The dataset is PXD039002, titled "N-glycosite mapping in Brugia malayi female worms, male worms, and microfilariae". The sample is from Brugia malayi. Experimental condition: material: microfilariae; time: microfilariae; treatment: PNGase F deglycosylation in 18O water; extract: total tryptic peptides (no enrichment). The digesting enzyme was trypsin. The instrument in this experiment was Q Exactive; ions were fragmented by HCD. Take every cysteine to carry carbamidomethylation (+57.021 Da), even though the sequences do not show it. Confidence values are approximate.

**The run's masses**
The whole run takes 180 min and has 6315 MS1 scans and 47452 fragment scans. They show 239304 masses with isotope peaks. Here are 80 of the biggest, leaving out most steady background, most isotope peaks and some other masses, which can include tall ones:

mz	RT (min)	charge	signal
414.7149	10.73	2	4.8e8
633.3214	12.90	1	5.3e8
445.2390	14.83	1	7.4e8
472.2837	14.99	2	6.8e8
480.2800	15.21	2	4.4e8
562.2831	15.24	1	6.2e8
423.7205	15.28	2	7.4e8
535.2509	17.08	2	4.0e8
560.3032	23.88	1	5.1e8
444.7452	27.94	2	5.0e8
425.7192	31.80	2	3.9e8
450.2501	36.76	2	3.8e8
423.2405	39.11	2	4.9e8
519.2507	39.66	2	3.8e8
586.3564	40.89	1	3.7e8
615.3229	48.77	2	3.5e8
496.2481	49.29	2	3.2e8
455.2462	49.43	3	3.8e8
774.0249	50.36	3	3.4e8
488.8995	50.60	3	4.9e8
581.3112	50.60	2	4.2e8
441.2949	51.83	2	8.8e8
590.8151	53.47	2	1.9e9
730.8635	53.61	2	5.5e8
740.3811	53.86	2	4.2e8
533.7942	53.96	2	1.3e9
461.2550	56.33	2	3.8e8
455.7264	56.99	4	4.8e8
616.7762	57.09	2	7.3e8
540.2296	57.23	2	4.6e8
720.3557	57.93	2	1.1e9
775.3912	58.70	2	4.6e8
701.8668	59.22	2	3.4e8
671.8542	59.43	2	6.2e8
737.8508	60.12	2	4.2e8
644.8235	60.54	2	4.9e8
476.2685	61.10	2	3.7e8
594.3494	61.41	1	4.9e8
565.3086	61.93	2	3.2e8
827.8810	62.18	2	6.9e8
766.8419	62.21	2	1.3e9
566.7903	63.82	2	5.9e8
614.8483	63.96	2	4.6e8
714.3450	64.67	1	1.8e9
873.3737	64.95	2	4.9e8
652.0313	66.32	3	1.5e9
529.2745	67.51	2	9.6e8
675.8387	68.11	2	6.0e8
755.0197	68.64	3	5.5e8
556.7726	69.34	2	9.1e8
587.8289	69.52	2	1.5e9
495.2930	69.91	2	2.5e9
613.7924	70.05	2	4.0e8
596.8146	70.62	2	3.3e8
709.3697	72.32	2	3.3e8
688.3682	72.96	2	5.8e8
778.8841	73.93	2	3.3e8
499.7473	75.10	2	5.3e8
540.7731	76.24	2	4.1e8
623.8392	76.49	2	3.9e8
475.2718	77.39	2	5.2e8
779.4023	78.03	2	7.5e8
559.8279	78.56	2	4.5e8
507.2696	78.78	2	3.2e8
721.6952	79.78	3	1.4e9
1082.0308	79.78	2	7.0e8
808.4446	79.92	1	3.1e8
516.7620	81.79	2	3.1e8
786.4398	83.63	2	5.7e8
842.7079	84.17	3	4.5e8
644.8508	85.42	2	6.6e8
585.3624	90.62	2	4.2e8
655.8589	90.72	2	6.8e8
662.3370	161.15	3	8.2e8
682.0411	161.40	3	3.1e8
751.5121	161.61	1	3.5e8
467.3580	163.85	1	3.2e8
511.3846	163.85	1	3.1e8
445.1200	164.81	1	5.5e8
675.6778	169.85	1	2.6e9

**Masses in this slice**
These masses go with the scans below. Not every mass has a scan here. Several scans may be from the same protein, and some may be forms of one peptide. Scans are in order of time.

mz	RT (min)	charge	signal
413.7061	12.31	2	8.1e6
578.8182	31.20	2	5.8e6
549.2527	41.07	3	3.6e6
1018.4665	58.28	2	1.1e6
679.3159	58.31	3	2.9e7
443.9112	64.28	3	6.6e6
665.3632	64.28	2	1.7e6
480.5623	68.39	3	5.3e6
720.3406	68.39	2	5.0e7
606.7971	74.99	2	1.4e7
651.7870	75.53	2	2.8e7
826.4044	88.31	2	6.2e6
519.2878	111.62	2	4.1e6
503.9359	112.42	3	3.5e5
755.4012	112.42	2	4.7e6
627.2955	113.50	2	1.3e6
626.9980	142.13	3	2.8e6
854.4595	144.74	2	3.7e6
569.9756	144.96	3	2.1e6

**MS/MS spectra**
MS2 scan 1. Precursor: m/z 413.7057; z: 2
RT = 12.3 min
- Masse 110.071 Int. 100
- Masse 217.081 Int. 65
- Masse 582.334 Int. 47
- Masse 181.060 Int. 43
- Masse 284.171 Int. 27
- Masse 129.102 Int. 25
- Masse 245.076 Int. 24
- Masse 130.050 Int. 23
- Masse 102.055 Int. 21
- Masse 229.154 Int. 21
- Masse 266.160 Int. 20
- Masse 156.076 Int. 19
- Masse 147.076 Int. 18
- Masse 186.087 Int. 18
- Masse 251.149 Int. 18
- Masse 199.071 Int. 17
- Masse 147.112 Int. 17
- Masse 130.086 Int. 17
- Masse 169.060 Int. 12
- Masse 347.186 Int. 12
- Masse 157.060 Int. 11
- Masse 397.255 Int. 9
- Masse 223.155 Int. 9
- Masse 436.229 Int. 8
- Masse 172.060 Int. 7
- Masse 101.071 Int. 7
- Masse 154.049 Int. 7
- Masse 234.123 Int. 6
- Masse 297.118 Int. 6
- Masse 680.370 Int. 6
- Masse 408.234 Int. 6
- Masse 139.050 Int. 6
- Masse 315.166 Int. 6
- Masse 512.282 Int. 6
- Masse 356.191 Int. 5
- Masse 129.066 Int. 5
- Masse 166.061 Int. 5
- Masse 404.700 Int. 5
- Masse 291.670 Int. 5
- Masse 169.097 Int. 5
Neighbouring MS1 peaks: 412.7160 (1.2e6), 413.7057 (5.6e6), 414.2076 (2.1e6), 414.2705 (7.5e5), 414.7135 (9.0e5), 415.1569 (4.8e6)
Match: DEGQLHK (confidence 99%)
Peak identities:
- Masse 110.071 Int. 100 (immonium H)
- Masse 217.081 Int. 65 (a2+)
- Masse 582.334 Int. 47 (y5+)
- Masse 181.060 Int. 43 (unassigned)
- Masse 284.171 Int. 27 (y2+)
- Masse 129.102 Int. 25 (y1-H2O+)
- Masse 245.076 Int. 24 (b2+)
- Masse 130.050 Int. 23 (unassigned)
- Masse 102.055 Int. 21 (immonium E)
- Masse 229.154 Int. 21 (unassigned)
- Masse 266.160 Int. 20 (y2-H2O+)
- Masse 156.076 Int. 19 (unassigned)
- Masse 147.076 Int. 18 (unassigned)
- Masse 186.087 Int. 18 (internal GQ)
- Masse 251.149 Int. 18 (internal LH)
- Masse 199.071 Int. 17 (unassigned)
- Masse 147.112 Int. 17 (y1+)
- Masse 130.086 Int. 17 (y1-NH3+)
- Masse 169.060 Int. 12 (unassigned)
- Masse 347.186 Int. 12 (y6-H2O++)
- Masse 157.060 Int. 11 (unassigned)
- Masse 397.255 Int. 9 (y3+)
- Masse 223.155 Int. 9 (internal LH-CO)
- Masse 436.229 Int. 8 (internal GQLH)
- Masse 172.060 Int. 7 (unassigned)
- Masse 101.071 Int. 7 (immonium Q)
- Masse 154.049 Int. 7 (unassigned)
- Masse 234.123 Int. 6 (unassigned)
- Masse 297.118 Int. 6 (unassigned)
- Masse 680.370 Int. 6 (unassigned)
- Masse 408.234 Int. 6 (unassigned)
- Masse 139.050 Int. 6 (unassigned)
- Masse 315.166 Int. 6 (unassigned)
- Masse 512.282 Int. 6 (unassigned)
- Masse 356.191 Int. 5 (y6++)
- Masse 129.066 Int. 5 (unassigned)
- Masse 166.061 Int. 5 (unassigned)
- Masse 404.700 Int. 5 (prec-H2O++)
- Masse 291.670 Int. 5 (y5++)
- Masse 169.097 Int. 5 (unassigned)

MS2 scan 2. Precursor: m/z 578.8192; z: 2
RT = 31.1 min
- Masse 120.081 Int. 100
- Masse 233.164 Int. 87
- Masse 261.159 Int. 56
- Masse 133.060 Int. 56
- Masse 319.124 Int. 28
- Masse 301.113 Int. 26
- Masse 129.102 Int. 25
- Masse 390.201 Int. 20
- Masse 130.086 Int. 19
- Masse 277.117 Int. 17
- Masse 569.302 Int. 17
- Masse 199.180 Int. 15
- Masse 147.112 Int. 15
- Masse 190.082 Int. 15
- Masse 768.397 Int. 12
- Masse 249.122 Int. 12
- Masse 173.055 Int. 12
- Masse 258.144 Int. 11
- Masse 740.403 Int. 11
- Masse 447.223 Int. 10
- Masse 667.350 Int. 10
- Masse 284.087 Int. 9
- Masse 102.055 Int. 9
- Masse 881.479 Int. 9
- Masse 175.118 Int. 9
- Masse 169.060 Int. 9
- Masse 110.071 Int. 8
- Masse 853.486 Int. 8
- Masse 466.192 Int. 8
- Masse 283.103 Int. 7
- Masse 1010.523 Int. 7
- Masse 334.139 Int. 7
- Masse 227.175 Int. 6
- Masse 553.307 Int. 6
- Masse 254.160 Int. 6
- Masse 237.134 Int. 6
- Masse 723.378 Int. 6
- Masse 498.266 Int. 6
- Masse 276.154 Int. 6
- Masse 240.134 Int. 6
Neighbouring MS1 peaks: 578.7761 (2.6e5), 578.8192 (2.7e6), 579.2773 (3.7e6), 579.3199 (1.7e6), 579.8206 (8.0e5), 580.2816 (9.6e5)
Match: RPELGNTLEK (confidence 99%)
Peak identities:
- Masse 120.081 Int. 100 (unassigned)
- Masse 233.164 Int. 87 (unassigned)
- Masse 261.159 Int. 56 (unassigned)
- Masse 133.060 Int. 56 (unassigned)
- Masse 319.124 Int. 28 (unassigned)
- Masse 301.113 Int. 26 (unassigned)
- Masse 129.102 Int. 25 (y1-H2O+)
- Masse 390.201 Int. 20 (unassigned)
- Masse 130.086 Int. 19 (y1-NH3+)
- Masse 277.117 Int. 17 (unassigned)
- Masse 569.302 Int. 17 (unassigned)
- Masse 199.180 Int. 15 (unassigned)
- Masse 147.112 Int. 15 (y1+)
- Masse 190.082 Int. 15 (unassigned)
- Masse 768.397 Int. 12 (b7+)
- Masse 249.122 Int. 12 (unassigned)
- Masse 173.055 Int. 12 (unassigned)
- Masse 258.144 Int. 11 (y2-H2O+)
- Masse 740.403 Int. 11 (a7+)
- Masse 447.223 Int. 10 (unassigned)
- Masse 667.350 Int. 10 (b6+)
- Masse 284.087 Int. 9 (unassigned)
- Masse 102.055 Int. 9 (immonium E)
- Masse 881.479 Int. 9 (b8+)
- Masse 175.118 Int. 9 (unassigned)
- Masse 169.060 Int. 9 (unassigned)
- Masse 110.071 Int. 8 (unassigned)
- Masse 853.486 Int. 8 (a8+)
- Masse 466.192 Int. 8 (unassigned)
- Masse 283.103 Int. 7 (unassigned)
- Masse 1010.523 Int. 7 (b9+)
- Masse 334.139 Int. 7 (unassigned)
- Masse 227.175 Int. 6 (unassigned)
- Masse 553.307 Int. 6 (b5+)
- Masse 254.160 Int. 6 (b2+)
- Masse 237.134 Int. 6 (b2-NH3+)
- Masse 723.378 Int. 6 (unassigned)
- Masse 498.266 Int. 6 (unassigned)
- Masse 276.154 Int. 6 (y2+)
- Masse 240.134 Int. 6 (unassigned)

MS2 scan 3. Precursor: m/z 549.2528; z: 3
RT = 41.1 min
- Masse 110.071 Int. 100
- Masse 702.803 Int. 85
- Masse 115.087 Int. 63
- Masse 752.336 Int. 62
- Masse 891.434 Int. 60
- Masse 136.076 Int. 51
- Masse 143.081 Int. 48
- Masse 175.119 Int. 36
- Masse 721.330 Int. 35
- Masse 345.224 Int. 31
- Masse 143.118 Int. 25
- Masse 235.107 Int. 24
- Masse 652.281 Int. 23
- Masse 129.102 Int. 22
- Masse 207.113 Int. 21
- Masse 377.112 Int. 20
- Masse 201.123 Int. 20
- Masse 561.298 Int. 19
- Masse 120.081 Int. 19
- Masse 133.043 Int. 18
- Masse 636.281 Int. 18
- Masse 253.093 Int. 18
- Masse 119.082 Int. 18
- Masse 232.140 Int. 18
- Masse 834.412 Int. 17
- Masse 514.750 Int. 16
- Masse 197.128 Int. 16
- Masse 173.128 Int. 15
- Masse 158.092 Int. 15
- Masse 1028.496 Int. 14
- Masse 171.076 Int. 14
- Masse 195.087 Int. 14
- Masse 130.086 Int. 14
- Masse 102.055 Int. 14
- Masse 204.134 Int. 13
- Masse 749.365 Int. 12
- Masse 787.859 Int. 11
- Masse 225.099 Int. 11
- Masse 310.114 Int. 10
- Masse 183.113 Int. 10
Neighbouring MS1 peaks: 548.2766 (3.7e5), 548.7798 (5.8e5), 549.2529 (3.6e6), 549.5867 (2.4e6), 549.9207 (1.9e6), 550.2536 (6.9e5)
Match: AAVTCDHGLCSEIGR (confidence 99%)
Peak identities:
- Masse 110.071 Int. 100 (immonium H)
- Masse 702.803 Int. 85 (y12++)
- Masse 115.087 Int. 63 (a2+)
- Masse 752.336 Int. 62 (y13++)
- Masse 891.434 Int. 60 (y8+)
- Masse 136.076 Int. 51 (unassigned)
- Masse 143.081 Int. 48 (b2+)
- Masse 175.119 Int. 36 (y1+)
- Masse 721.330 Int. 35 (y6+)
- Masse 345.224 Int. 31 (y3+)
- Masse 143.118 Int. 25 (unassigned)
- Masse 235.107 Int. 24 (unassigned)
- Masse 652.281 Int. 23 (y11++)
- Masse 129.102 Int. 22 (unassigned)
- Masse 207.113 Int. 21 (unassigned)
- Masse 377.112 Int. 20 (internal TCD)
- Masse 201.123 Int. 20 (internal VT)
- Masse 561.298 Int. 19 (y5+)
- Masse 120.081 Int. 19 (unassigned)
- Masse 133.043 Int. 18 (immonium C(cam))
- Masse 636.281 Int. 18 (unassigned)
- Masse 253.093 Int. 18 (internal DH)
- Masse 119.082 Int. 18 (unassigned)
- Masse 232.140 Int. 18 (y2+)
- Masse 834.412 Int. 17 (y7+)
- Masse 514.750 Int. 16 (y9++)
- Masse 197.128 Int. 16 (unassigned)
- Masse 173.128 Int. 15 (internal VT-CO)
- Masse 158.092 Int. 15 (y1-NH3+)
- Masse 1028.496 Int. 14 (y9+)
- Masse 171.076 Int. 14 (unassigned)
- Masse 195.087 Int. 14 (internal HG)
- Masse 130.086 Int. 14 (unassigned)
- Masse 102.055 Int. 14 (immonium E)
- Masse 204.134 Int. 13 (unassigned)
- Masse 749.365 Int. 12 (unassigned)
- Masse 787.859 Int. 11 (y14++)
- Masse 225.099 Int. 11 (internal DH-CO)
- Masse 310.114 Int. 10 (internal DHG)
- Masse 183.113 Int. 10 (internal VT-H2O)

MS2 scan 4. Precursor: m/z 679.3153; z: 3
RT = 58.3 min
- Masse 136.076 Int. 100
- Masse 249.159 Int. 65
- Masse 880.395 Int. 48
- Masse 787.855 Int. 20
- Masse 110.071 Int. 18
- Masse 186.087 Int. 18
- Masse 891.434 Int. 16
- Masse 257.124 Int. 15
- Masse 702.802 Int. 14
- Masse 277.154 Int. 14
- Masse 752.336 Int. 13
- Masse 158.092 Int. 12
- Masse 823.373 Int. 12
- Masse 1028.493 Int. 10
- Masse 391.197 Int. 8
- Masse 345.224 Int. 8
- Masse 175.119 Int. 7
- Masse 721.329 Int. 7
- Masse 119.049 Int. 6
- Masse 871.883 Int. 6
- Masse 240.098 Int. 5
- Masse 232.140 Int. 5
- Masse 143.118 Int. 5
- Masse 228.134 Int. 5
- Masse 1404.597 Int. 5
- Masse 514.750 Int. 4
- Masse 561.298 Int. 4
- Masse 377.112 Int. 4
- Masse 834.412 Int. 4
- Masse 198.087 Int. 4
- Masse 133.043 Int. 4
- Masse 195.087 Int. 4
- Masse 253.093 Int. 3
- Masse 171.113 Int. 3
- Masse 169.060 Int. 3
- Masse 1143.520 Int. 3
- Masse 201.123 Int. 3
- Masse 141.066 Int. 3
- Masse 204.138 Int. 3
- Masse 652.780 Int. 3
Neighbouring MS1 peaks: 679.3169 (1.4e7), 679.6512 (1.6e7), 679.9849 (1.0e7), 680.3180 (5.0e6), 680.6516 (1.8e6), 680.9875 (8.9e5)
Against scan 3, the neutral mass is about 390.19 Da heavier. The peaks in common include that scan's y6+, y7+, y8+, y9+, y9++, y12++, y13++ and y14++.
Match: YINAAVTCDHGLCSEIGR (confidence 99%)
Peak identities:
- Masse 136.076 Int. 100 (immonium Y)
- Masse 249.159 Int. 65 (a2+)
- Masse 880.395 Int. 48 (y16++)
- Masse 787.855 Int. 20 (y14++)
- Masse 110.071 Int. 18 (immonium H)
- Masse 186.087 Int. 18 (internal NA)
- Masse 891.434 Int. 16 (y8+)
- Masse 257.124 Int. 15 (internal NAA)
- Masse 702.802 Int. 14 (y12++)
- Masse 277.154 Int. 14 (b2+)
- Masse 752.336 Int. 13 (y13++)
- Masse 158.092 Int. 12 (y1-NH3+)
- Masse 823.373 Int. 12 (y15++)
- Masse 1028.493 Int. 10 (y9+)
- Masse 391.197 Int. 8 (b3+)
- Masse 345.224 Int. 8 (y3+)
- Masse 175.119 Int. 7 (y1+)
- Masse 721.329 Int. 7 (y6+)
- Masse 119.049 Int. 6 (unassigned)
- Masse 871.883 Int. 6 (y16-NH3++)
- Masse 240.098 Int. 5 (unassigned)
- Masse 232.140 Int. 5 (y2+)
- Masse 143.118 Int. 5 (internal AV-CO)
- Masse 228.134 Int. 5 (internal IN)
- Masse 1404.597 Int. 5 (y12+)
- Masse 514.750 Int. 4 (y9++)
- Masse 561.298 Int. 4 (y5+)
- Masse 377.112 Int. 4 (internal TCD)
- Masse 834.412 Int. 4 (y7+)
- Masse 198.087 Int. 4 (unassigned)
- Masse 133.043 Int. 4 (immonium C(cam))
- Masse 195.087 Int. 4 (internal HG)
- Masse 253.093 Int. 3 (internal DH)
- Masse 171.113 Int. 3 (internal AV)
- Masse 169.060 Int. 3 (unassigned)
- Masse 1143.520 Int. 3 (y10+)
- Masse 201.123 Int. 3 (internal VT)
- Masse 141.066 Int. 3 (unassigned)
- Masse 204.138 Int. 3 (unassigned)
- Masse 652.780 Int. 3 (unassigned)

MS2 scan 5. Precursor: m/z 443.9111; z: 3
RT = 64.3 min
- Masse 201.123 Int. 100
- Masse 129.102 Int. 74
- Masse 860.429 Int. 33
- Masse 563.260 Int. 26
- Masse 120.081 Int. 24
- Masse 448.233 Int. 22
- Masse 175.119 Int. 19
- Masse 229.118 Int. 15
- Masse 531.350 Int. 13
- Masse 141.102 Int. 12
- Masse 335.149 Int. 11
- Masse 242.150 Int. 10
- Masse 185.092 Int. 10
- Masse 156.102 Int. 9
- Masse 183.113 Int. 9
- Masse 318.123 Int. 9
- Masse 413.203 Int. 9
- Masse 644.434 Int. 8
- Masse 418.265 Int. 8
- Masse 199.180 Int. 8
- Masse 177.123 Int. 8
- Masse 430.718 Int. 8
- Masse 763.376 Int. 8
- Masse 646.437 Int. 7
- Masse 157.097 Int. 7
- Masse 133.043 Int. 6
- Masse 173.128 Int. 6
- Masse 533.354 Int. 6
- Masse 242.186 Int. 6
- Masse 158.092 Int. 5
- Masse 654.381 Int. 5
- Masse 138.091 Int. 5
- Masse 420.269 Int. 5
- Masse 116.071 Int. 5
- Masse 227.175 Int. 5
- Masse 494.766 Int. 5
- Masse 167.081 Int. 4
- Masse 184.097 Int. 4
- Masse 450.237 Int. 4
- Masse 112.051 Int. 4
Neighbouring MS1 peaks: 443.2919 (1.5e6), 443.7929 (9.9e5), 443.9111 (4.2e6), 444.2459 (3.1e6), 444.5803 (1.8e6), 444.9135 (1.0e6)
Match: DLIKPSIDLCR (confidence 99%)
Peak identities:
- Masse 201.123 Int. 100 (a2+)
- Masse 129.102 Int. 74 (unassigned)
- Masse 860.429 Int. 33 (y7+)
- Masse 563.260 Int. 26 (y4+)
- Masse 120.081 Int. 24 (unassigned)
- Masse 448.233 Int. 22 (y3+)
- Masse 175.119 Int. 19 (y1+)
- Masse 229.118 Int. 15 (b2+)
- Masse 531.350 Int. 13 (unassigned)
- Masse 141.102 Int. 12 (unassigned)
- Masse 335.149 Int. 11 (y2+)
- Masse 242.150 Int. 10 (unassigned)
- Masse 185.092 Int. 10 (internal PS)
- Masse 156.102 Int. 9 (unassigned)
- Masse 183.113 Int. 9 (unassigned)
- Masse 318.123 Int. 9 (y2-NH3+)
- Masse 413.203 Int. 9 (internal PSID)
- Masse 644.434 Int. 8 (unassigned)
- Masse 418.265 Int. 8 (unassigned)
- Masse 199.180 Int. 8 (internal LI-CO)
- Masse 177.123 Int. 8 (unassigned)
- Masse 430.718 Int. 8 (y7++)
- Masse 763.376 Int. 8 (y6+)
- Masse 646.437 Int. 7 (unassigned)
- Masse 157.097 Int. 7 (internal PS-CO)
- Masse 133.043 Int. 6 (immonium C(cam))
- Masse 173.128 Int. 6 (unassigned)
- Masse 533.354 Int. 6 (unassigned)
- Masse 242.186 Int. 6 (internal IK)
- Masse 158.092 Int. 5 (y1-NH3+)
- Masse 654.381 Int. 5 (b6+)
- Masse 138.091 Int. 5 (unassigned)
- Masse 420.269 Int. 5 (unassigned)
- Masse 116.071 Int. 5 (unassigned)
- Masse 227.175 Int. 5 (internal LI)
- Masse 494.766 Int. 5 (y8++)
- Masse 167.081 Int. 4 (internal PS-H2O)
- Masse 184.097 Int. 4 (unassigned)
- Masse 450.237 Int. 4 (unassigned)
- Masse 112.051 Int. 4 (unassigned)

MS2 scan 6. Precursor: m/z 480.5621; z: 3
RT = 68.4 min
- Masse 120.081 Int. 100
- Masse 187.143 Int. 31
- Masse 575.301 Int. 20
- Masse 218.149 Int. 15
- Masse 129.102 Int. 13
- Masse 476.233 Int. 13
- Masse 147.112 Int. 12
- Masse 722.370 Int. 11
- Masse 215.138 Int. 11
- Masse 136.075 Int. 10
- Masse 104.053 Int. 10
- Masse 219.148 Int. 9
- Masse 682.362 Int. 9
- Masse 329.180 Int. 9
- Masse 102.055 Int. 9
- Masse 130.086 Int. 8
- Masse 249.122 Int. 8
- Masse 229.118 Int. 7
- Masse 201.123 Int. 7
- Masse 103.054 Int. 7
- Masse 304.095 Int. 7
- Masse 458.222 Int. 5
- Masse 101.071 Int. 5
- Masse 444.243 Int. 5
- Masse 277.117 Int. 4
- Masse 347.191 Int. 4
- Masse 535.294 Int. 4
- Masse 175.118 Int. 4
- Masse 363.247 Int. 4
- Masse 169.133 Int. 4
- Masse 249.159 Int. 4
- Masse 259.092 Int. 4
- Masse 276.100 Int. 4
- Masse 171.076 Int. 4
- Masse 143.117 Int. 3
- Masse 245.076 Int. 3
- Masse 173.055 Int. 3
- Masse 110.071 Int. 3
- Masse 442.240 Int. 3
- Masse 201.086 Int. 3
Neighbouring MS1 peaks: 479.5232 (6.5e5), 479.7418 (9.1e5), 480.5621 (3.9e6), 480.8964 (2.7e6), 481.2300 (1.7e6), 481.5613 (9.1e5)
Match: TLMGDEAFVEEAK (confidence 99%)
Peak identities:
- Masse 120.081 Int. 100 (immonium F)
- Masse 187.143 Int. 31 (a2+)
- Masse 575.301 Int. 20 (y5+)
- Masse 218.149 Int. 15 (y2+)
- Masse 129.102 Int. 13 (y1-H2O+)
- Masse 476.233 Int. 13 (y4+)
- Masse 147.112 Int. 12 (y1+)
- Masse 722.370 Int. 11 (y6+)
- Masse 215.138 Int. 11 (b2+)
- Masse 136.075 Int. 10 (unassigned)
- Masse 104.053 Int. 10 (immonium M)
- Masse 219.148 Int. 9 (unassigned)
- Masse 682.362 Int. 9 (unassigned)
- Masse 329.180 Int. 9 (y3-H2O+)
- Masse 102.055 Int. 9 (immonium E)
- Masse 130.086 Int. 8 (y1-NH3+)
- Masse 249.122 Int. 8 (unassigned)
- Masse 229.118 Int. 7 (internal VE)
- Masse 201.123 Int. 7 (y2-NH3+)
- Masse 103.054 Int. 7 (unassigned)
- Masse 304.095 Int. 7 (internal MGD)
- Masse 458.222 Int. 5 (y4-H2O+)
- Masse 101.071 Int. 5 (unassigned)
- Masse 444.243 Int. 5 (unassigned)
- Masse 277.117 Int. 4 (unassigned)
- Masse 347.191 Int. 4 (y3+)
- Masse 535.294 Int. 4 (unassigned)
- Masse 175.118 Int. 4 (unassigned)
- Masse 363.247 Int. 4 (unassigned)
- Masse 169.133 Int. 4 (unassigned)
- Masse 249.159 Int. 4 (unassigned)
- Masse 259.092 Int. 4 (internal EE)
- Masse 276.100 Int. 4 (unassigned)
- Masse 171.076 Int. 4 (unassigned)
- Masse 143.117 Int. 3 (unassigned)
- Masse 245.076 Int. 3 (internal DE)
- Masse 173.055 Int. 3 (internal GD)
- Masse 110.071 Int. 3 (unassigned)
- Masse 442.240 Int. 3 (unassigned)
- Masse 201.086 Int. 3 (internal EA)

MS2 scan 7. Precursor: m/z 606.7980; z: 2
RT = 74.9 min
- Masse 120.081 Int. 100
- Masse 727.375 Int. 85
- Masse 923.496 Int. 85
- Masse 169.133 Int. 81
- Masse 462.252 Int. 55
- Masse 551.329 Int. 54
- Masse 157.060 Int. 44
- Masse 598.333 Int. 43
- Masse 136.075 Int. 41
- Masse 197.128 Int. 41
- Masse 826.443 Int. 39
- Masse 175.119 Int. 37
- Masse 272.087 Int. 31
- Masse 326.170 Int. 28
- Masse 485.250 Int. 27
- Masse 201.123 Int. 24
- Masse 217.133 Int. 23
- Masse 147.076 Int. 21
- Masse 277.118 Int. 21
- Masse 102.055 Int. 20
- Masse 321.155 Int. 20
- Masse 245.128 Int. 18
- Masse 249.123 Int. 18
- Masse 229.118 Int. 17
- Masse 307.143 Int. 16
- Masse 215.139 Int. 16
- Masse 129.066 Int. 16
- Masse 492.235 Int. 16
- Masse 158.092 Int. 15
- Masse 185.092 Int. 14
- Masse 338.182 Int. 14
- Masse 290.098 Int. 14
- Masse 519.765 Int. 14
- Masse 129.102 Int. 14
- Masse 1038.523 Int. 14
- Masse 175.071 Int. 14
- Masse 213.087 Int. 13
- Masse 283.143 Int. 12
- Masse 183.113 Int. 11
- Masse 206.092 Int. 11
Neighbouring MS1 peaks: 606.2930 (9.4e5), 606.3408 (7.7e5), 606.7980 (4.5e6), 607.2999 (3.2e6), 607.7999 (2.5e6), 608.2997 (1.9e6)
Match: SSDPVELFYR (confidence 99%)
Peak identities:
- Masse 120.081 Int. 100 (immonium F)
- Masse 727.375 Int. 85 (y5+)
- Masse 923.496 Int. 85 (y7+)
- Masse 169.133 Int. 81 (internal PV-CO)
- Masse 462.252 Int. 55 (y7++)
- Masse 551.329 Int. 54 (unassigned)
- Masse 157.060 Int. 44 (b2-H2O+)
- Masse 598.333 Int. 43 (y4+)
- Masse 136.075 Int. 41 (immonium Y)
- Masse 197.128 Int. 41 (internal PV)
- Masse 826.443 Int. 39 (y6+)
- Masse 175.119 Int. 37 (y1+)
- Masse 272.087 Int. 31 (b3-H2O+)
- Masse 326.170 Int. 28 (internal PVE)
- Masse 485.250 Int. 27 (y3+)
- Masse 201.123 Int. 24 (internal VE-CO)
- Masse 217.133 Int. 23 (unassigned)
- Masse 147.076 Int. 21 (a2+)
- Masse 277.118 Int. 21 (unassigned)
- Masse 102.055 Int. 20 (immonium E)
- Masse 321.155 Int. 20 (y2-NH3+)
- Masse 245.128 Int. 18 (unassigned)
- Masse 249.123 Int. 18 (unassigned)
- Masse 229.118 Int. 17 (internal VE)
- Masse 307.143 Int. 16 (unassigned)
- Masse 215.139 Int. 16 (unassigned)
- Masse 129.066 Int. 16 (unassigned)
- Masse 492.235 Int. 16 (unassigned)
- Masse 158.092 Int. 15 (y1-NH3+)
- Masse 185.092 Int. 14 (internal DP-CO)
- Masse 338.182 Int. 14 (y2+)
- Masse 290.098 Int. 14 (b3+)
- Masse 519.765 Int. 14 (y8++)
- Masse 129.102 Int. 14 (unassigned)
- Masse 1038.523 Int. 14 (y8+)
- Masse 175.071 Int. 14 (b2+)
- Masse 213.087 Int. 13 (internal DP)
- Masse 283.143 Int. 12 (unassigned)
- Masse 183.113 Int. 11 (unassigned)
- Masse 206.092 Int. 11 (unassigned)

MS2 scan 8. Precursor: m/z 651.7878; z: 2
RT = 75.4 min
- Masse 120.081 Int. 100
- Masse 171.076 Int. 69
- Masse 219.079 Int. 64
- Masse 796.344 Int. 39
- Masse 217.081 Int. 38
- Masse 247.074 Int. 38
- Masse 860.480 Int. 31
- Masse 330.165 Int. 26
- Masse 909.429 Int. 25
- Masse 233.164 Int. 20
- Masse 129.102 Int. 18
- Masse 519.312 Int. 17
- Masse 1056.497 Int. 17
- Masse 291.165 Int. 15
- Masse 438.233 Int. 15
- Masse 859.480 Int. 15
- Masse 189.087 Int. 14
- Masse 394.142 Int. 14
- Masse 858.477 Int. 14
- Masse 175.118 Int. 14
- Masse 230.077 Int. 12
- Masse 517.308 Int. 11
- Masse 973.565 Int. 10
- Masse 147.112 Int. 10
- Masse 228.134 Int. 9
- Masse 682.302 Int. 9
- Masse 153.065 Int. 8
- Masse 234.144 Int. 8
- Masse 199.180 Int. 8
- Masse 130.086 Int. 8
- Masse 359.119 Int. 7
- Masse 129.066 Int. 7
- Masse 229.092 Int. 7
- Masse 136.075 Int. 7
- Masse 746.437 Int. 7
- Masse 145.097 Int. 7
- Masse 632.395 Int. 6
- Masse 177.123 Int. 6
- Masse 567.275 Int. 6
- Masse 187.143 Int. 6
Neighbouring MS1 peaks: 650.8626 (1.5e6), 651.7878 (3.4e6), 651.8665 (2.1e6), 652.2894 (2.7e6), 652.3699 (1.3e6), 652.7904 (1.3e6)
Match: DMFINDEFGSK (confidence 99%)
Peak identities:
- Masse 120.081 Int. 100 (immonium F)
- Masse 171.076 Int. 69 (unassigned)
- Masse 219.079 Int. 64 (a2+)
- Masse 796.344 Int. 39 (y7+)
- Masse 217.081 Int. 38 (unassigned)
- Masse 247.074 Int. 38 (b2+)
- Masse 860.480 Int. 31 (unassigned)
- Masse 330.165 Int. 26 (unassigned)
- Masse 909.429 Int. 25 (y8+)
- Masse 233.164 Int. 20 (unassigned)
- Masse 129.102 Int. 18 (y1-H2O+)
- Masse 519.312 Int. 17 (unassigned)
- Masse 1056.497 Int. 17 (y9+)
- Masse 291.165 Int. 15 (y3+)
- Masse 438.233 Int. 15 (y4+)
- Masse 859.480 Int. 15 (unassigned)
- Masse 189.087 Int. 14 (unassigned)
- Masse 394.142 Int. 14 (b3+)
- Masse 858.477 Int. 14 (unassigned)
- Masse 175.118 Int. 14 (unassigned)
- Masse 230.077 Int. 12 (internal ND)
- Masse 517.308 Int. 11 (unassigned)
- Masse 973.565 Int. 10 (unassigned)
- Masse 147.112 Int. 10 (y1+)
- Masse 228.134 Int. 9 (internal IN)
- Masse 682.302 Int. 9 (y6+)
- Masse 153.065 Int. 8 (unassigned)
- Masse 234.144 Int. 8 (y2+)
- Masse 199.180 Int. 8 (unassigned)
- Masse 130.086 Int. 8 (y1-NH3+)
- Masse 359.119 Int. 7 (internal NDE)
- Masse 129.066 Int. 7 (unassigned)
- Masse 229.092 Int. 7 (unassigned)
- Masse 136.075 Int. 7 (unassigned)
- Masse 746.437 Int. 7 (unassigned)
- Masse 145.097 Int. 7 (unassigned)
- Masse 632.395 Int. 6 (unassigned)
- Masse 177.123 Int. 6 (unassigned)
- Masse 567.275 Int. 6 (y5+)
- Masse 187.143 Int. 6 (unassigned)

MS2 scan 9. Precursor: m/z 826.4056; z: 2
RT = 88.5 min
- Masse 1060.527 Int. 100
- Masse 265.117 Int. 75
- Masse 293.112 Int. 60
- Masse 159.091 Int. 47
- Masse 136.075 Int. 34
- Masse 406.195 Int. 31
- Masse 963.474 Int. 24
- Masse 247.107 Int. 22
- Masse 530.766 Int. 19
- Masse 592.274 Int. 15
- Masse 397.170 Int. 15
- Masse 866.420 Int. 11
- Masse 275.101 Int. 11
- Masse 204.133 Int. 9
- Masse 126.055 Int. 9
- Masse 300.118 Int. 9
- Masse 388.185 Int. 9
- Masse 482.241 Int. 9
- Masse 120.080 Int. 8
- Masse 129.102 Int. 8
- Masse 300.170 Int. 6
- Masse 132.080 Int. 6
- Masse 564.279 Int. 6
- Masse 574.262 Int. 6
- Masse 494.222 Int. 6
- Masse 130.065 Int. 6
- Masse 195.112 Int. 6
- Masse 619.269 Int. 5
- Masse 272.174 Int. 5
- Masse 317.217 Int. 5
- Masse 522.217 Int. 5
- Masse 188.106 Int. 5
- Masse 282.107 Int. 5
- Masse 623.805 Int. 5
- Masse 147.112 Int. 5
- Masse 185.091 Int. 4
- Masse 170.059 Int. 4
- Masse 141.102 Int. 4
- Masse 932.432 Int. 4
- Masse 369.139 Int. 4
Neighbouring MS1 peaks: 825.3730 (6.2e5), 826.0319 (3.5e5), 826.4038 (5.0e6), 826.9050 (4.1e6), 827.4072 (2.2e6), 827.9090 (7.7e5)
Match: EYLWPPPSDSYLGK (confidence 99%)
Peak identities:
- Masse 1060.527 Int. 100 (y10+)
- Masse 265.117 Int. 75 (a2+)
- Masse 293.112 Int. 60 (b2+)
- Masse 159.091 Int. 47 (immonium W)
- Masse 136.075 Int. 34 (immonium Y)
- Masse 406.195 Int. 31 (b3+)
- Masse 963.474 Int. 24 (y9+)
- Masse 247.107 Int. 22 (unassigned)
- Masse 530.766 Int. 19 (y10++)
- Masse 592.274 Int. 15 (b4+)
- Masse 397.170 Int. 15 (internal PPSD)
- Masse 866.420 Int. 11 (y8+)
- Masse 275.101 Int. 11 (b2-H2O+)
- Masse 204.133 Int. 9 (y2+)
- Masse 126.055 Int. 9 (unassigned)
- Masse 300.118 Int. 9 (internal PSD)
- Masse 388.185 Int. 9 (b3-H2O+)
- Masse 482.241 Int. 9 (y9++)
- Masse 120.080 Int. 8 (unassigned)
- Masse 129.102 Int. 8 (y1-H2O+)
- Masse 300.170 Int. 6 (internal LW)
- Masse 132.080 Int. 6 (unassigned)
- Masse 564.279 Int. 6 (a4+)
- Masse 574.262 Int. 6 (b4-H2O+)
- Masse 494.222 Int. 6 (internal PPPSD)
- Masse 130.065 Int. 6 (unassigned)
- Masse 195.112 Int. 6 (internal PP)
- Masse 619.269 Int. 5 (unassigned)
- Masse 272.174 Int. 5 (internal LW-CO)
- Masse 317.217 Int. 5 (y3+)
- Masse 522.217 Int. 5 (unassigned)
- Masse 188.106 Int. 5 (unassigned)
- Masse 282.107 Int. 5 (internal PSD-H2O)
- Masse 623.805 Int. 5 (y11++)
- Masse 147.112 Int. 5 (y1+)
- Masse 185.091 Int. 4 (internal PS)
- Masse 170.059 Int. 4 (unassigned)
- Masse 141.102 Int. 4 (unassigned)
- Masse 932.432 Int. 4 (unassigned)
- Masse 369.139 Int. 4 (unassigned)

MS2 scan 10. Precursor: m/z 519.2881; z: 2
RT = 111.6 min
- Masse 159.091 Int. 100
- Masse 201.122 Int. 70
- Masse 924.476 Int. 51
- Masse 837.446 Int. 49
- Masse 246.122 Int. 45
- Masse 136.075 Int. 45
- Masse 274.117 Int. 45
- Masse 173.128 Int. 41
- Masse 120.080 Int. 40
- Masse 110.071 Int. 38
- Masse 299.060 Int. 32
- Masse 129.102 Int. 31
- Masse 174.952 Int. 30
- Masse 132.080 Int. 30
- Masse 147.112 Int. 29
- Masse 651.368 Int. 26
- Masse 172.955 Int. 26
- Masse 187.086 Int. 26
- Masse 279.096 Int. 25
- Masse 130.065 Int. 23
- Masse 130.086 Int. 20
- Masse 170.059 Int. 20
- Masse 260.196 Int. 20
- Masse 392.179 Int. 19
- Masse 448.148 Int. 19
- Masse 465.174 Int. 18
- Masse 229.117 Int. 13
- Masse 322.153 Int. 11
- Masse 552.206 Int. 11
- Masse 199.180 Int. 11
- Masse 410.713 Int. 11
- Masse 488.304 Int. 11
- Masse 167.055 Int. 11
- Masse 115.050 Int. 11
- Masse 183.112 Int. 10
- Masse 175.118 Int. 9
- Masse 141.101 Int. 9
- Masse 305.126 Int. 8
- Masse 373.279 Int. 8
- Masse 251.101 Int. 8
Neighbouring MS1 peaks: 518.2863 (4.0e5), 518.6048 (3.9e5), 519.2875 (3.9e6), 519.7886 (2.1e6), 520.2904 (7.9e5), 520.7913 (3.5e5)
Match: ISWYDLIK (confidence 99%)
Peak identities:
- Masse 159.091 Int. 100 (immonium W)
- Masse 201.122 Int. 70 (b2+)
- Masse 924.476 Int. 51 (y7+)
- Masse 837.446 Int. 49 (y6+)
- Masse 246.122 Int. 45 (internal SW-CO)
- Masse 136.075 Int. 45 (immonium Y)
- Masse 274.117 Int. 45 (internal SW)
- Masse 173.128 Int. 41 (a2+)
- Masse 120.080 Int. 40 (unassigned)
- Masse 110.071 Int. 38 (unassigned)
- Masse 299.060 Int. 32 (unassigned)
- Masse 129.102 Int. 31 (y1-H2O+)
- Masse 174.952 Int. 30 (unassigned)
- Masse 132.080 Int. 30 (unassigned)
- Masse 147.112 Int. 29 (y1+)
- Masse 651.368 Int. 26 (y5+)
- Masse 172.955 Int. 26 (unassigned)
- Masse 187.086 Int. 26 (unassigned)
- Masse 279.096 Int. 25 (internal YD)
- Masse 130.065 Int. 23 (unassigned)
- Masse 130.086 Int. 20 (y1-NH3+)
- Masse 170.059 Int. 20 (unassigned)
- Masse 260.196 Int. 20 (y2+)
- Masse 392.179 Int. 19 (internal YDL)
- Masse 448.148 Int. 19 (unassigned)
- Masse 465.174 Int. 18 (internal WYD)
- Masse 229.117 Int. 13 (internal DL)
- Masse 322.153 Int. 11 (unassigned)
- Masse 552.206 Int. 11 (internal SWYD)
- Masse 199.180 Int. 11 (unassigned)
- Masse 410.713 Int. 11 (y6-NH3++)
- Masse 488.304 Int. 11 (y4+)
- Masse 167.055 Int. 11 (unassigned)
- Masse 115.050 Int. 11 (unassigned)
- Masse 183.112 Int. 10 (b2-H2O+)
- Masse 175.118 Int. 9 (unassigned)
- Masse 141.101 Int. 9 (unassigned)
- Masse 305.126 Int. 8 (unassigned)
- Masse 373.279 Int. 8 (y3+)
- Masse 251.101 Int. 8 (internal YD-CO)

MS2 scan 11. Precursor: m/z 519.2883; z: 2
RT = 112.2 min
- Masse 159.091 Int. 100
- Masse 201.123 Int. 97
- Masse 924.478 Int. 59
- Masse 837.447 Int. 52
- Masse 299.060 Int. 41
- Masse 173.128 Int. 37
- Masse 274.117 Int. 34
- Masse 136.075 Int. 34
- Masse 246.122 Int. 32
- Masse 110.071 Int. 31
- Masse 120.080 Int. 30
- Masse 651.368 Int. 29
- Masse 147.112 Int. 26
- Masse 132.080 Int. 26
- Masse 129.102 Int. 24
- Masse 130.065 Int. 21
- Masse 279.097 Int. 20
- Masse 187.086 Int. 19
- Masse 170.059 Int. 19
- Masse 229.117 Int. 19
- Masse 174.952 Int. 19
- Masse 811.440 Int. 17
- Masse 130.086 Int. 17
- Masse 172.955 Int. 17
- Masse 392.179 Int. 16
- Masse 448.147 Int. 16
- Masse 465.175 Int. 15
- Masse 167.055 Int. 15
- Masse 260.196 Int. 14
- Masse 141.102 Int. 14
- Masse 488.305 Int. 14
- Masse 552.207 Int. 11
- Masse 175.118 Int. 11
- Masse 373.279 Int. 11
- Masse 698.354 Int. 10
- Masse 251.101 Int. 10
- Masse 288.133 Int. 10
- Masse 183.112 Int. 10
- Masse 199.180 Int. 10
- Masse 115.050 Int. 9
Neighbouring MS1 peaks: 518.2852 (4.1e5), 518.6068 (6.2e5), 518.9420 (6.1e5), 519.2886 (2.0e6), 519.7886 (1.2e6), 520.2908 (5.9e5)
Same precursor as scan 10. Shared peaks include that scan's b2+, y1+, y2+, y3+, y4+, y5+, y6+ and y7+.
Match: ISWYDLIK (confidence 99%)
Peak identities:
- Masse 159.091 Int. 100 (immonium W)
- Masse 201.123 Int. 97 (b2+)
- Masse 924.478 Int. 59 (y7+)
- Masse 837.447 Int. 52 (y6+)
- Masse 299.060 Int. 41 (unassigned)
- Masse 173.128 Int. 37 (a2+)
- Masse 274.117 Int. 34 (internal SW)
- Masse 136.075 Int. 34 (immonium Y)
- Masse 246.122 Int. 32 (internal SW-CO)
- Masse 110.071 Int. 31 (unassigned)
- Masse 120.080 Int. 30 (unassigned)
- Masse 651.368 Int. 29 (y5+)
- Masse 147.112 Int. 26 (y1+)
- Masse 132.080 Int. 26 (unassigned)
- Masse 129.102 Int. 24 (y1-H2O+)
- Masse 130.065 Int. 21 (unassigned)
- Masse 279.097 Int. 20 (internal YD)
- Masse 187.086 Int. 19 (unassigned)
- Masse 170.059 Int. 19 (unassigned)
- Masse 229.117 Int. 19 (internal DL)
- Masse 174.952 Int. 19 (unassigned)
- Masse 811.440 Int. 17 (unassigned)
- Masse 130.086 Int. 17 (y1-NH3+)
- Masse 172.955 Int. 17 (unassigned)
- Masse 392.179 Int. 16 (internal YDL)
- Masse 448.147 Int. 16 (unassigned)
- Masse 465.175 Int. 15 (internal WYD)
- Masse 167.055 Int. 15 (unassigned)
- Masse 260.196 Int. 14 (y2+)
- Masse 141.102 Int. 14 (unassigned)
- Masse 488.305 Int. 14 (y4+)
- Masse 552.207 Int. 11 (internal SWYD)
- Masse 175.118 Int. 11 (unassigned)
- Masse 373.279 Int. 11 (y3+)
- Masse 698.354 Int. 10 (unassigned)
- Masse 251.101 Int. 10 (internal YD-CO)
- Masse 288.133 Int. 10 (unassigned)
- Masse 183.112 Int. 10 (b2-H2O+)
- Masse 199.180 Int. 10 (unassigned)
- Masse 115.050 Int. 9 (unassigned)

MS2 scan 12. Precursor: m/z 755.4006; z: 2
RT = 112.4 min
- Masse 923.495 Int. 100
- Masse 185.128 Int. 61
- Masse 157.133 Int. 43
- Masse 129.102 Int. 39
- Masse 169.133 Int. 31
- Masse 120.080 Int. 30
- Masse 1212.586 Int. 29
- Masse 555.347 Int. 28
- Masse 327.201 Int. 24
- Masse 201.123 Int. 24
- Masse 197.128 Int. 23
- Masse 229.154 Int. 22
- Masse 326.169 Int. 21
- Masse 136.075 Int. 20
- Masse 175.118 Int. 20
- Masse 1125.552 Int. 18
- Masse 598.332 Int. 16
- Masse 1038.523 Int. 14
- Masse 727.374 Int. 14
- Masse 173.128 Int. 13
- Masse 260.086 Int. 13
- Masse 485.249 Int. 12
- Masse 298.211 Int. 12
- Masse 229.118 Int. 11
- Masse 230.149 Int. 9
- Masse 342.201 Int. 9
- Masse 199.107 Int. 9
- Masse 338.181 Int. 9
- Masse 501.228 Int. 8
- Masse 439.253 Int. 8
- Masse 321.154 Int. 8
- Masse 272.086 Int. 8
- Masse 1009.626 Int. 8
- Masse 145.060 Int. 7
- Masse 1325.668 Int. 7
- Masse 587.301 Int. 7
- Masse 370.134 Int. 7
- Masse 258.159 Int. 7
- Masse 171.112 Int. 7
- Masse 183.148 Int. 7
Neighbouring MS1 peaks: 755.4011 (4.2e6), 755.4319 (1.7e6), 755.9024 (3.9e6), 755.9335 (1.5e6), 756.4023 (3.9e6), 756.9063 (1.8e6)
Compared with scan 7, the neutral mass is about 297.21 Da heavier. The peaks in common include scan 7's y1+, y2+, y3+, y4+, y5+, y7+ and y8+. Moved by the same mass: that scan's b3+ to 587.30 (b6+ here).
Match: LALSSDPVELFYR (confidence 99%)
Peak identities:
- Masse 923.495 Int. 100 (y7+)
- Masse 185.128 Int. 61 (b2+)
- Masse 157.133 Int. 43 (a2+)
- Masse 129.102 Int. 39 (unassigned)
- Masse 169.133 Int. 31 (internal PV-CO)
- Masse 120.080 Int. 30 (immonium F)
- Masse 1212.586 Int. 29 (y10+)
- Masse 555.347 Int. 28 (unassigned)
- Masse 327.201 Int. 24 (unassigned)
- Masse 201.123 Int. 24 (internal LS)
- Masse 197.128 Int. 23 (internal PV)
- Masse 229.154 Int. 22 (unassigned)
- Masse 326.169 Int. 21 (internal PVE)
- Masse 136.075 Int. 20 (immonium Y)
- Masse 175.118 Int. 20 (y1+)
- Masse 1125.552 Int. 18 (y9+)
- Masse 598.332 Int. 16 (y4+)
- Masse 1038.523 Int. 14 (y8+)
- Masse 727.374 Int. 14 (y5+)
- Masse 173.128 Int. 13 (internal LS-CO)
- Masse 260.086 Int. 13 (unassigned)
- Masse 485.249 Int. 12 (y3+)
- Masse 298.211 Int. 12 (b3+)
- Masse 229.118 Int. 11 (internal VE)
- Masse 230.149 Int. 9 (unassigned)
- Masse 342.201 Int. 9 (internal VEL)
- Masse 199.107 Int. 9 (unassigned)
- Masse 338.181 Int. 9 (y2+)
- Masse 501.228 Int. 8 (unassigned)
- Masse 439.253 Int. 8 (internal PVEL)
- Masse 321.154 Int. 8 (y2-NH3+)
- Masse 272.086 Int. 8 (unassigned)
- Masse 1009.626 Int. 8 (unassigned)
- Masse 145.060 Int. 7 (unassigned)
- Masse 1325.668 Int. 7 (y11+)
- Masse 587.301 Int. 7 (b6+)
- Masse 370.134 Int. 7 (unassigned)
- Masse 258.159 Int. 7 (unassigned)
- Masse 171.112 Int. 7 (unassigned)
- Masse 183.148 Int. 7 (unassigned)

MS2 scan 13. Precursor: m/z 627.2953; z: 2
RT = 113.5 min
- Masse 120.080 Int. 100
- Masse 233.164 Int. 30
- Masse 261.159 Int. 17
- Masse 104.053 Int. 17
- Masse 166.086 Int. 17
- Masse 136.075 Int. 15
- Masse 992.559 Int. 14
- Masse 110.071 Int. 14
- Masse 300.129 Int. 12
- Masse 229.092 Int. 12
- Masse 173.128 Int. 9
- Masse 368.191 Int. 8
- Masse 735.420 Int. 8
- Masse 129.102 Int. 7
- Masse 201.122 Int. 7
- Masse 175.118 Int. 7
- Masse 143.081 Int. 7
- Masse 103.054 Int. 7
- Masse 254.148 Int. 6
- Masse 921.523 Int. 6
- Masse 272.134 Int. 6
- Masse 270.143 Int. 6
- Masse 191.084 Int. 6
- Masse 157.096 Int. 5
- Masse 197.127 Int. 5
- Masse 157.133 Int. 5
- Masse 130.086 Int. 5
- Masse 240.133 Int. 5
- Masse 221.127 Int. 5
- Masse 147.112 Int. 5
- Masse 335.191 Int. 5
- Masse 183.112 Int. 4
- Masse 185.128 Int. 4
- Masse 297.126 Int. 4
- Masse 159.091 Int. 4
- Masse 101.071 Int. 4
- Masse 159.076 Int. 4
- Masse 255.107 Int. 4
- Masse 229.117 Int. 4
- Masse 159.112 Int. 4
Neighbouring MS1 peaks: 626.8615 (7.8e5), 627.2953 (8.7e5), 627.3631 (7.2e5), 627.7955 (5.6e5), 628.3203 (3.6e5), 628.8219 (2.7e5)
Match: GGNAIDASIASMF (confidence 70%)
Peak identities:
- Masse 120.080 Int. 100 (immonium F)
- Masse 233.164 Int. 30 (unassigned)
- Masse 261.159 Int. 17 (unassigned)
- Masse 104.053 Int. 17 (immonium M)
- Masse 166.086 Int. 17 (y1+)
- Masse 136.075 Int. 15 (unassigned)
- Masse 992.559 Int. 14 (unassigned)
- Masse 110.071 Int. 14 (unassigned)
- Masse 300.129 Int. 12 (b4+)
- Masse 229.092 Int. 12 (b3+)
- Masse 173.128 Int. 9 (unassigned)
- Masse 368.191 Int. 8 (unassigned)
- Masse 735.420 Int. 8 (unassigned)
- Masse 129.102 Int. 7 (unassigned)
- Masse 201.122 Int. 7 (unassigned)
- Masse 175.118 Int. 7 (unassigned)
- Masse 143.081 Int. 7 (unassigned)
- Masse 103.054 Int. 7 (unassigned)
- Masse 254.148 Int. 6 (unassigned)
- Masse 921.523 Int. 6 (unassigned)
- Masse 272.134 Int. 6 (a4+)
- Masse 270.143 Int. 6 (unassigned)
- Masse 191.084 Int. 6 (unassigned)
- Masse 157.096 Int. 5 (unassigned)
- Masse 197.127 Int. 5 (unassigned)
- Masse 157.133 Int. 5 (unassigned)
- Masse 130.086 Int. 5 (unassigned)
- Masse 240.133 Int. 5 (unassigned)
- Masse 221.127 Int. 5 (unassigned)
- Masse 147.112 Int. 5 (unassigned)
- Masse 335.191 Int. 5 (unassigned)
- Masse 183.112 Int. 4 (unassigned)
- Masse 185.128 Int. 4 (unassigned)
- Masse 297.126 Int. 4 (y2+)
- Masse 159.091 Int. 4 (unassigned)
- Masse 101.071 Int. 4 (unassigned)
- Masse 159.076 Int. 4 (unassigned)
- Masse 255.107 Int. 4 (unassigned)
- Masse 229.117 Int. 4 (unassigned)
- Masse 159.112 Int. 4 (unassigned)

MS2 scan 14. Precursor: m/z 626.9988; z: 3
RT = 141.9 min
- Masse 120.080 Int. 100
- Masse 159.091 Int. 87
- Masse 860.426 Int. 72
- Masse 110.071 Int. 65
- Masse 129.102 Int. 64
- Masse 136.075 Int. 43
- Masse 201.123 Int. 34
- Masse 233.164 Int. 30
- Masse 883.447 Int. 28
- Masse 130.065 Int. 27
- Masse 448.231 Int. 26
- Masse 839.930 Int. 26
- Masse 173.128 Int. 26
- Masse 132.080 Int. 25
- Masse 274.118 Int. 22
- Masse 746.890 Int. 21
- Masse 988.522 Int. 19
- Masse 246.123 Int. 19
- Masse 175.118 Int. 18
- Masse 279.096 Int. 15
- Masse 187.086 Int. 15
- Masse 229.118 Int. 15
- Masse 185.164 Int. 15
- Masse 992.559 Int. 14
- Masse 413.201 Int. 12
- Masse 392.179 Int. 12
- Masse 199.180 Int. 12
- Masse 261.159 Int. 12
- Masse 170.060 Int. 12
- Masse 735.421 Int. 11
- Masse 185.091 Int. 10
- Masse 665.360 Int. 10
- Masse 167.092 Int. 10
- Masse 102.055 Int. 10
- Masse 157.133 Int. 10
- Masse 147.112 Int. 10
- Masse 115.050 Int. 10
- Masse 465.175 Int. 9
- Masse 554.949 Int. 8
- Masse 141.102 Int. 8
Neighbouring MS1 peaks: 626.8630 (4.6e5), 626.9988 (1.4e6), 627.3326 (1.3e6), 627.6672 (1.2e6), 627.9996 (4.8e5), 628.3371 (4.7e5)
Compared with scan 5, the neutral mass is about 549.26 Da heavier. The peaks in common include that scan's y1+, y3+ and y7+.
Match: ISWYDLIKPSIDLCR (confidence 99%)
Peak identities:
- Masse 120.080 Int. 100 (unassigned)
- Masse 159.091 Int. 87 (immonium W)
- Masse 860.426 Int. 72 (y7+)
- Masse 110.071 Int. 65 (unassigned)
- Masse 129.102 Int. 64 (unassigned)
- Masse 136.075 Int. 43 (immonium Y)
- Masse 201.123 Int. 34 (b2+)
- Masse 233.164 Int. 30 (unassigned)
- Masse 883.447 Int. 28 (y14++)
- Masse 130.065 Int. 27 (unassigned)
- Masse 448.231 Int. 26 (y3+)
- Masse 839.930 Int. 26 (y13++)
- Masse 173.128 Int. 26 (a2+)
- Masse 132.080 Int. 25 (unassigned)
- Masse 274.118 Int. 22 (internal SW)
- Masse 746.890 Int. 21 (y12++)
- Masse 988.522 Int. 19 (y8+)
- Masse 246.123 Int. 19 (internal SW-CO)
- Masse 175.118 Int. 18 (y1+)
- Masse 279.096 Int. 15 (internal YD)
- Masse 187.086 Int. 15 (unassigned)
- Masse 229.118 Int. 15 (internal DL)
- Masse 185.164 Int. 15 (unassigned)
- Masse 992.559 Int. 14 (unassigned)
- Masse 413.201 Int. 12 (internal PSID)
- Masse 392.179 Int. 12 (internal YDL)
- Masse 199.180 Int. 12 (unassigned)
- Masse 261.159 Int. 12 (unassigned)
- Masse 170.060 Int. 12 (unassigned)
- Masse 735.421 Int. 11 (unassigned)
- Masse 185.091 Int. 10 (internal PS)
- Masse 665.360 Int. 10 (y11++)
- Masse 167.092 Int. 10 (unassigned)
- Masse 102.055 Int. 10 (unassigned)
- Masse 157.133 Int. 10 (unassigned)
- Masse 147.112 Int. 10 (unassigned)
- Masse 115.050 Int. 10 (unassigned)
- Masse 465.175 Int. 9 (internal WYD)
- Masse 554.949 Int. 8 (unassigned)
- Masse 141.102 Int. 8 (unassigned)

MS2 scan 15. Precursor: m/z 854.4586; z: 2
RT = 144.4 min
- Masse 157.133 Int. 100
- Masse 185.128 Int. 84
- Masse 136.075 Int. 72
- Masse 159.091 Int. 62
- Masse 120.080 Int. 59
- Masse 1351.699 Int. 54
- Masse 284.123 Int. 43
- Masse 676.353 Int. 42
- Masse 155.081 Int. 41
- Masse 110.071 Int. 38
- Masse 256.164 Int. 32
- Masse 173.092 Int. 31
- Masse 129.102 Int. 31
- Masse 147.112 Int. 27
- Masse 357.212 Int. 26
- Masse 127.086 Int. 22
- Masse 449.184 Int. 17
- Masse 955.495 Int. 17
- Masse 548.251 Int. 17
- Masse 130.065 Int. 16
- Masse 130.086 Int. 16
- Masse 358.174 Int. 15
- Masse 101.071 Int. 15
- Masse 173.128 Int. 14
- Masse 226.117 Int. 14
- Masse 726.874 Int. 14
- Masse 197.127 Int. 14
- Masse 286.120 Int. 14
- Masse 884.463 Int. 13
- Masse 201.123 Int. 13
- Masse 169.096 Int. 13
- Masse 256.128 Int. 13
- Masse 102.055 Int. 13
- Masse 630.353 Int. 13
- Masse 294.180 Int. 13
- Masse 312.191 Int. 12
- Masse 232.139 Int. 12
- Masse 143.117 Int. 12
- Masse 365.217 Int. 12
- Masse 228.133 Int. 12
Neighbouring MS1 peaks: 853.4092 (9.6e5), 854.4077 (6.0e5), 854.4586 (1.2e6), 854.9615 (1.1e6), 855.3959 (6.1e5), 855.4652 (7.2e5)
Match: AIATPGEIAGYWLAFK (confidence 99%)
Peak identities:
- Masse 157.133 Int. 100 (a2+)
- Masse 185.128 Int. 84 (b2+)
- Masse 136.075 Int. 72 (immonium Y)
- Masse 159.091 Int. 62 (immonium W)
- Masse 120.080 Int. 59 (immonium F)
- Masse 1351.699 Int. 54 (y12+)
- Masse 284.123 Int. 43 (internal PGE)
- Masse 676.353 Int. 42 (y12++)
- Masse 155.081 Int. 41 (internal PG)
- Masse 110.071 Int. 38 (unassigned)
- Masse 256.164 Int. 32 (b3+)
- Masse 173.092 Int. 31 (internal AT)
- Masse 129.102 Int. 31 (y1-H2O+)
- Masse 147.112 Int. 27 (y1+)
- Masse 357.212 Int. 26 (b4+)
- Masse 127.086 Int. 22 (internal PG-CO)
- Masse 449.184 Int. 17 (unassigned)
- Masse 955.495 Int. 17 (y8+)
- Masse 548.251 Int. 17 (unassigned)
- Masse 130.065 Int. 16 (unassigned)
- Masse 130.086 Int. 16 (y1-NH3+)
- Masse 358.174 Int. 15 (unassigned)
- Masse 101.071 Int. 15 (unassigned)
- Masse 173.128 Int. 14 (unassigned)
- Masse 226.117 Int. 14 (unassigned)
- Masse 726.874 Int. 14 (y13++)
- Masse 197.127 Int. 14 (unassigned)
- Masse 286.120 Int. 14 (unassigned)
- Masse 884.463 Int. 13 (y7+)
- Masse 201.123 Int. 13 (unassigned)
- Masse 169.096 Int. 13 (unassigned)
- Masse 256.128 Int. 13 (internal TPG)
- Masse 102.055 Int. 13 (immonium E)
- Masse 630.353 Int. 13 (unassigned)
- Masse 294.180 Int. 13 (y2+)
- Masse 312.191 Int. 12 (unassigned)
- Masse 232.139 Int. 12 (unassigned)
- Masse 143.117 Int. 12 (unassigned)
- Masse 365.217 Int. 12 (y3+)
- Masse 228.133 Int. 12 (unassigned)

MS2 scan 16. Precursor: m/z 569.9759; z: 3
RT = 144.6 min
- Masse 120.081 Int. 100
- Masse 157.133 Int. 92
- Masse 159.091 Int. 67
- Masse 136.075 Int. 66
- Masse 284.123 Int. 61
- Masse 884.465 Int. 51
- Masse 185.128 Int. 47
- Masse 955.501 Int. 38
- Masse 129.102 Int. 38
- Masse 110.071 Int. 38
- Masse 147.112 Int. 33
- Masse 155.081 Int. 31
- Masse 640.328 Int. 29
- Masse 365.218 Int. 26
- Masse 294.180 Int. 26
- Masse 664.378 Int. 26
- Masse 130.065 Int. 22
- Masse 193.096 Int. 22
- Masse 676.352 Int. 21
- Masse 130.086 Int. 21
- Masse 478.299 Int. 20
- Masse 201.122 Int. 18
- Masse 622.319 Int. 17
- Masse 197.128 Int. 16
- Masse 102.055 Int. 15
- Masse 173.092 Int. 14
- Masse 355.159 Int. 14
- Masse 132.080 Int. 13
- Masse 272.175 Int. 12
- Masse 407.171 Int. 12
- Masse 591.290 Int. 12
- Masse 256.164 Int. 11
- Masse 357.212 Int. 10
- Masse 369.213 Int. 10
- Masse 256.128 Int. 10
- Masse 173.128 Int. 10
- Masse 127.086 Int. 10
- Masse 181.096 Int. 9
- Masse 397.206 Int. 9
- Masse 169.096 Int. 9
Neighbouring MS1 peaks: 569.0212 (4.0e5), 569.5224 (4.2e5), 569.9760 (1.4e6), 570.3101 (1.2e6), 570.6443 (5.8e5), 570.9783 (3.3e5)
The same neutral mass as scan 15, in a different charge state and at about the same time. Shared peaks include that scan's b3+, b4+, y1+, y2+, y3+, y7+, y8+ and y12++.
Match: AIATPGEIAGYWLAFK (confidence 99%)
Peak identities:
- Masse 120.081 Int. 100 (immonium F)
- Masse 157.133 Int. 92 (a2+)
- Masse 159.091 Int. 67 (immonium W)
- Masse 136.075 Int. 66 (immonium Y)
- Masse 284.123 Int. 61 (internal PGE)
- Masse 884.465 Int. 51 (y7+)
- Masse 185.128 Int. 47 (b2+)
- Masse 955.501 Int. 38 (y8+)
- Masse 129.102 Int. 38 (y1-H2O+)
- Masse 110.071 Int. 38 (unassigned)
- Masse 147.112 Int. 33 (y1+)
- Masse 155.081 Int. 31 (internal PG)
- Masse 640.328 Int. 29 (b7+)
- Masse 365.218 Int. 26 (y3+)
- Masse 294.180 Int. 26 (y2+)
- Masse 664.378 Int. 26 (y5+)
- Masse 130.065 Int. 22 (unassigned)
- Masse 193.096 Int. 22 (unassigned)
- Masse 676.352 Int. 21 (y12++)
- Masse 130.086 Int. 21 (y1-NH3+)
- Masse 478.299 Int. 20 (y4+)
- Masse 201.122 Int. 18 (unassigned)
- Masse 622.319 Int. 17 (b7-H2O+)
- Masse 197.128 Int. 16 (unassigned)
- Masse 102.055 Int. 15 (immonium E)
- Masse 173.092 Int. 14 (internal AT)
- Masse 355.159 Int. 14 (unassigned)
- Masse 132.080 Int. 13 (unassigned)
- Masse 272.175 Int. 12 (unassigned)
- Masse 407.171 Int. 12 (internal GYW)
- Masse 591.290 Int. 12 (unassigned)
- Masse 256.164 Int. 11 (b3+)
- Masse 357.212 Int. 10 (b4+)
- Masse 369.213 Int. 10 (unassigned)
- Masse 256.128 Int. 10 (internal TPG)
- Masse 173.128 Int. 10 (unassigned)
- Masse 127.086 Int. 10 (internal PG-CO)
- Masse 181.096 Int. 9 (unassigned)
- Masse 397.206 Int. 9 (internal PGEI)
- Masse 169.096 Int. 9 (unassigned)

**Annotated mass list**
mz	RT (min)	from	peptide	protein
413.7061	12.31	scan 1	DEGQLHK	Gamma-glutamyl transpeptidase (O97392)
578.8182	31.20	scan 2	RPELGNTLEK	Gamma-glutamyl transpeptidase (O97392)
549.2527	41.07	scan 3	AAVTCDHGLCSEIGR	Gamma-glutamyl transpeptidase (O97392)
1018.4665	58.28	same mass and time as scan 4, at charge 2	YINAAVTCDHGLCSEIGR	Gamma-glutamyl transpeptidase (O97392)
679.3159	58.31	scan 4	YINAAVTCDHGLCSEIGR	Gamma-glutamyl transpeptidase (O97392)
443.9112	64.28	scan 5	DLIKPSIDLCR	Gamma-glutamyl transpeptidase (O97392)
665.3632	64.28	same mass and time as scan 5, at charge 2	DLIKPSIDLCR	Gamma-glutamyl transpeptidase (O97392)
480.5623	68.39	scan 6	TLMGDEAFVEEAK	Gamma-glutamyl transpeptidase (O97392)
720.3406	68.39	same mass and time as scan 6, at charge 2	TLMGDEAFVEEAK	Gamma-glutamyl transpeptidase (O97392)
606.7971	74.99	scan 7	SSDPVELFYR	Gamma-glutamyl transpeptidase (O97392)
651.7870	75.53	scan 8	DMFINDEFGSK	Gamma-glutamyl transpeptidase (O97392)
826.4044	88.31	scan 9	EYLWPPPSDSYLGK	Gamma-glutamyl transpeptidase (O97392)
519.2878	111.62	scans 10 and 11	ISWYDLIK	Gamma-glutamyl transpeptidase (O97392)
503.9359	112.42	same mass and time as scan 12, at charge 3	LALSSDPVELFYR	Gamma-glutamyl transpeptidase (O97392)
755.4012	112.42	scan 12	LALSSDPVELFYR	Gamma-glutamyl transpeptidase (O97392)
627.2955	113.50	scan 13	GGNAIDASIASMF (uncertain)	Gamma-glutamyl transpeptidase (O97392), if the peptide is right
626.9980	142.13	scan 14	ISWYDLIKPSIDLCR	Gamma-glutamyl transpeptidase (O97392)
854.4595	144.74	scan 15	AIATPGEIAGYWLAFK	Gamma-glutamyl transpeptidase (O97392)
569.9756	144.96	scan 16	AIATPGEIAGYWLAFK	Gamma-glutamyl transpeptidase (O97392)

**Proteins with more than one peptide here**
- Scans 1, 2, 3, 4, 5, 6, 7, 8, 9, 10, 11, 12, 14, 15 and 16: 13 peptides of Gamma-glutamyl transpeptidase (O97392). These scans cover residues 25-63, 125-135, 140-155, 162-176, 222-244 and 344-356 of its 590 residues. Scan 13 may belong here too.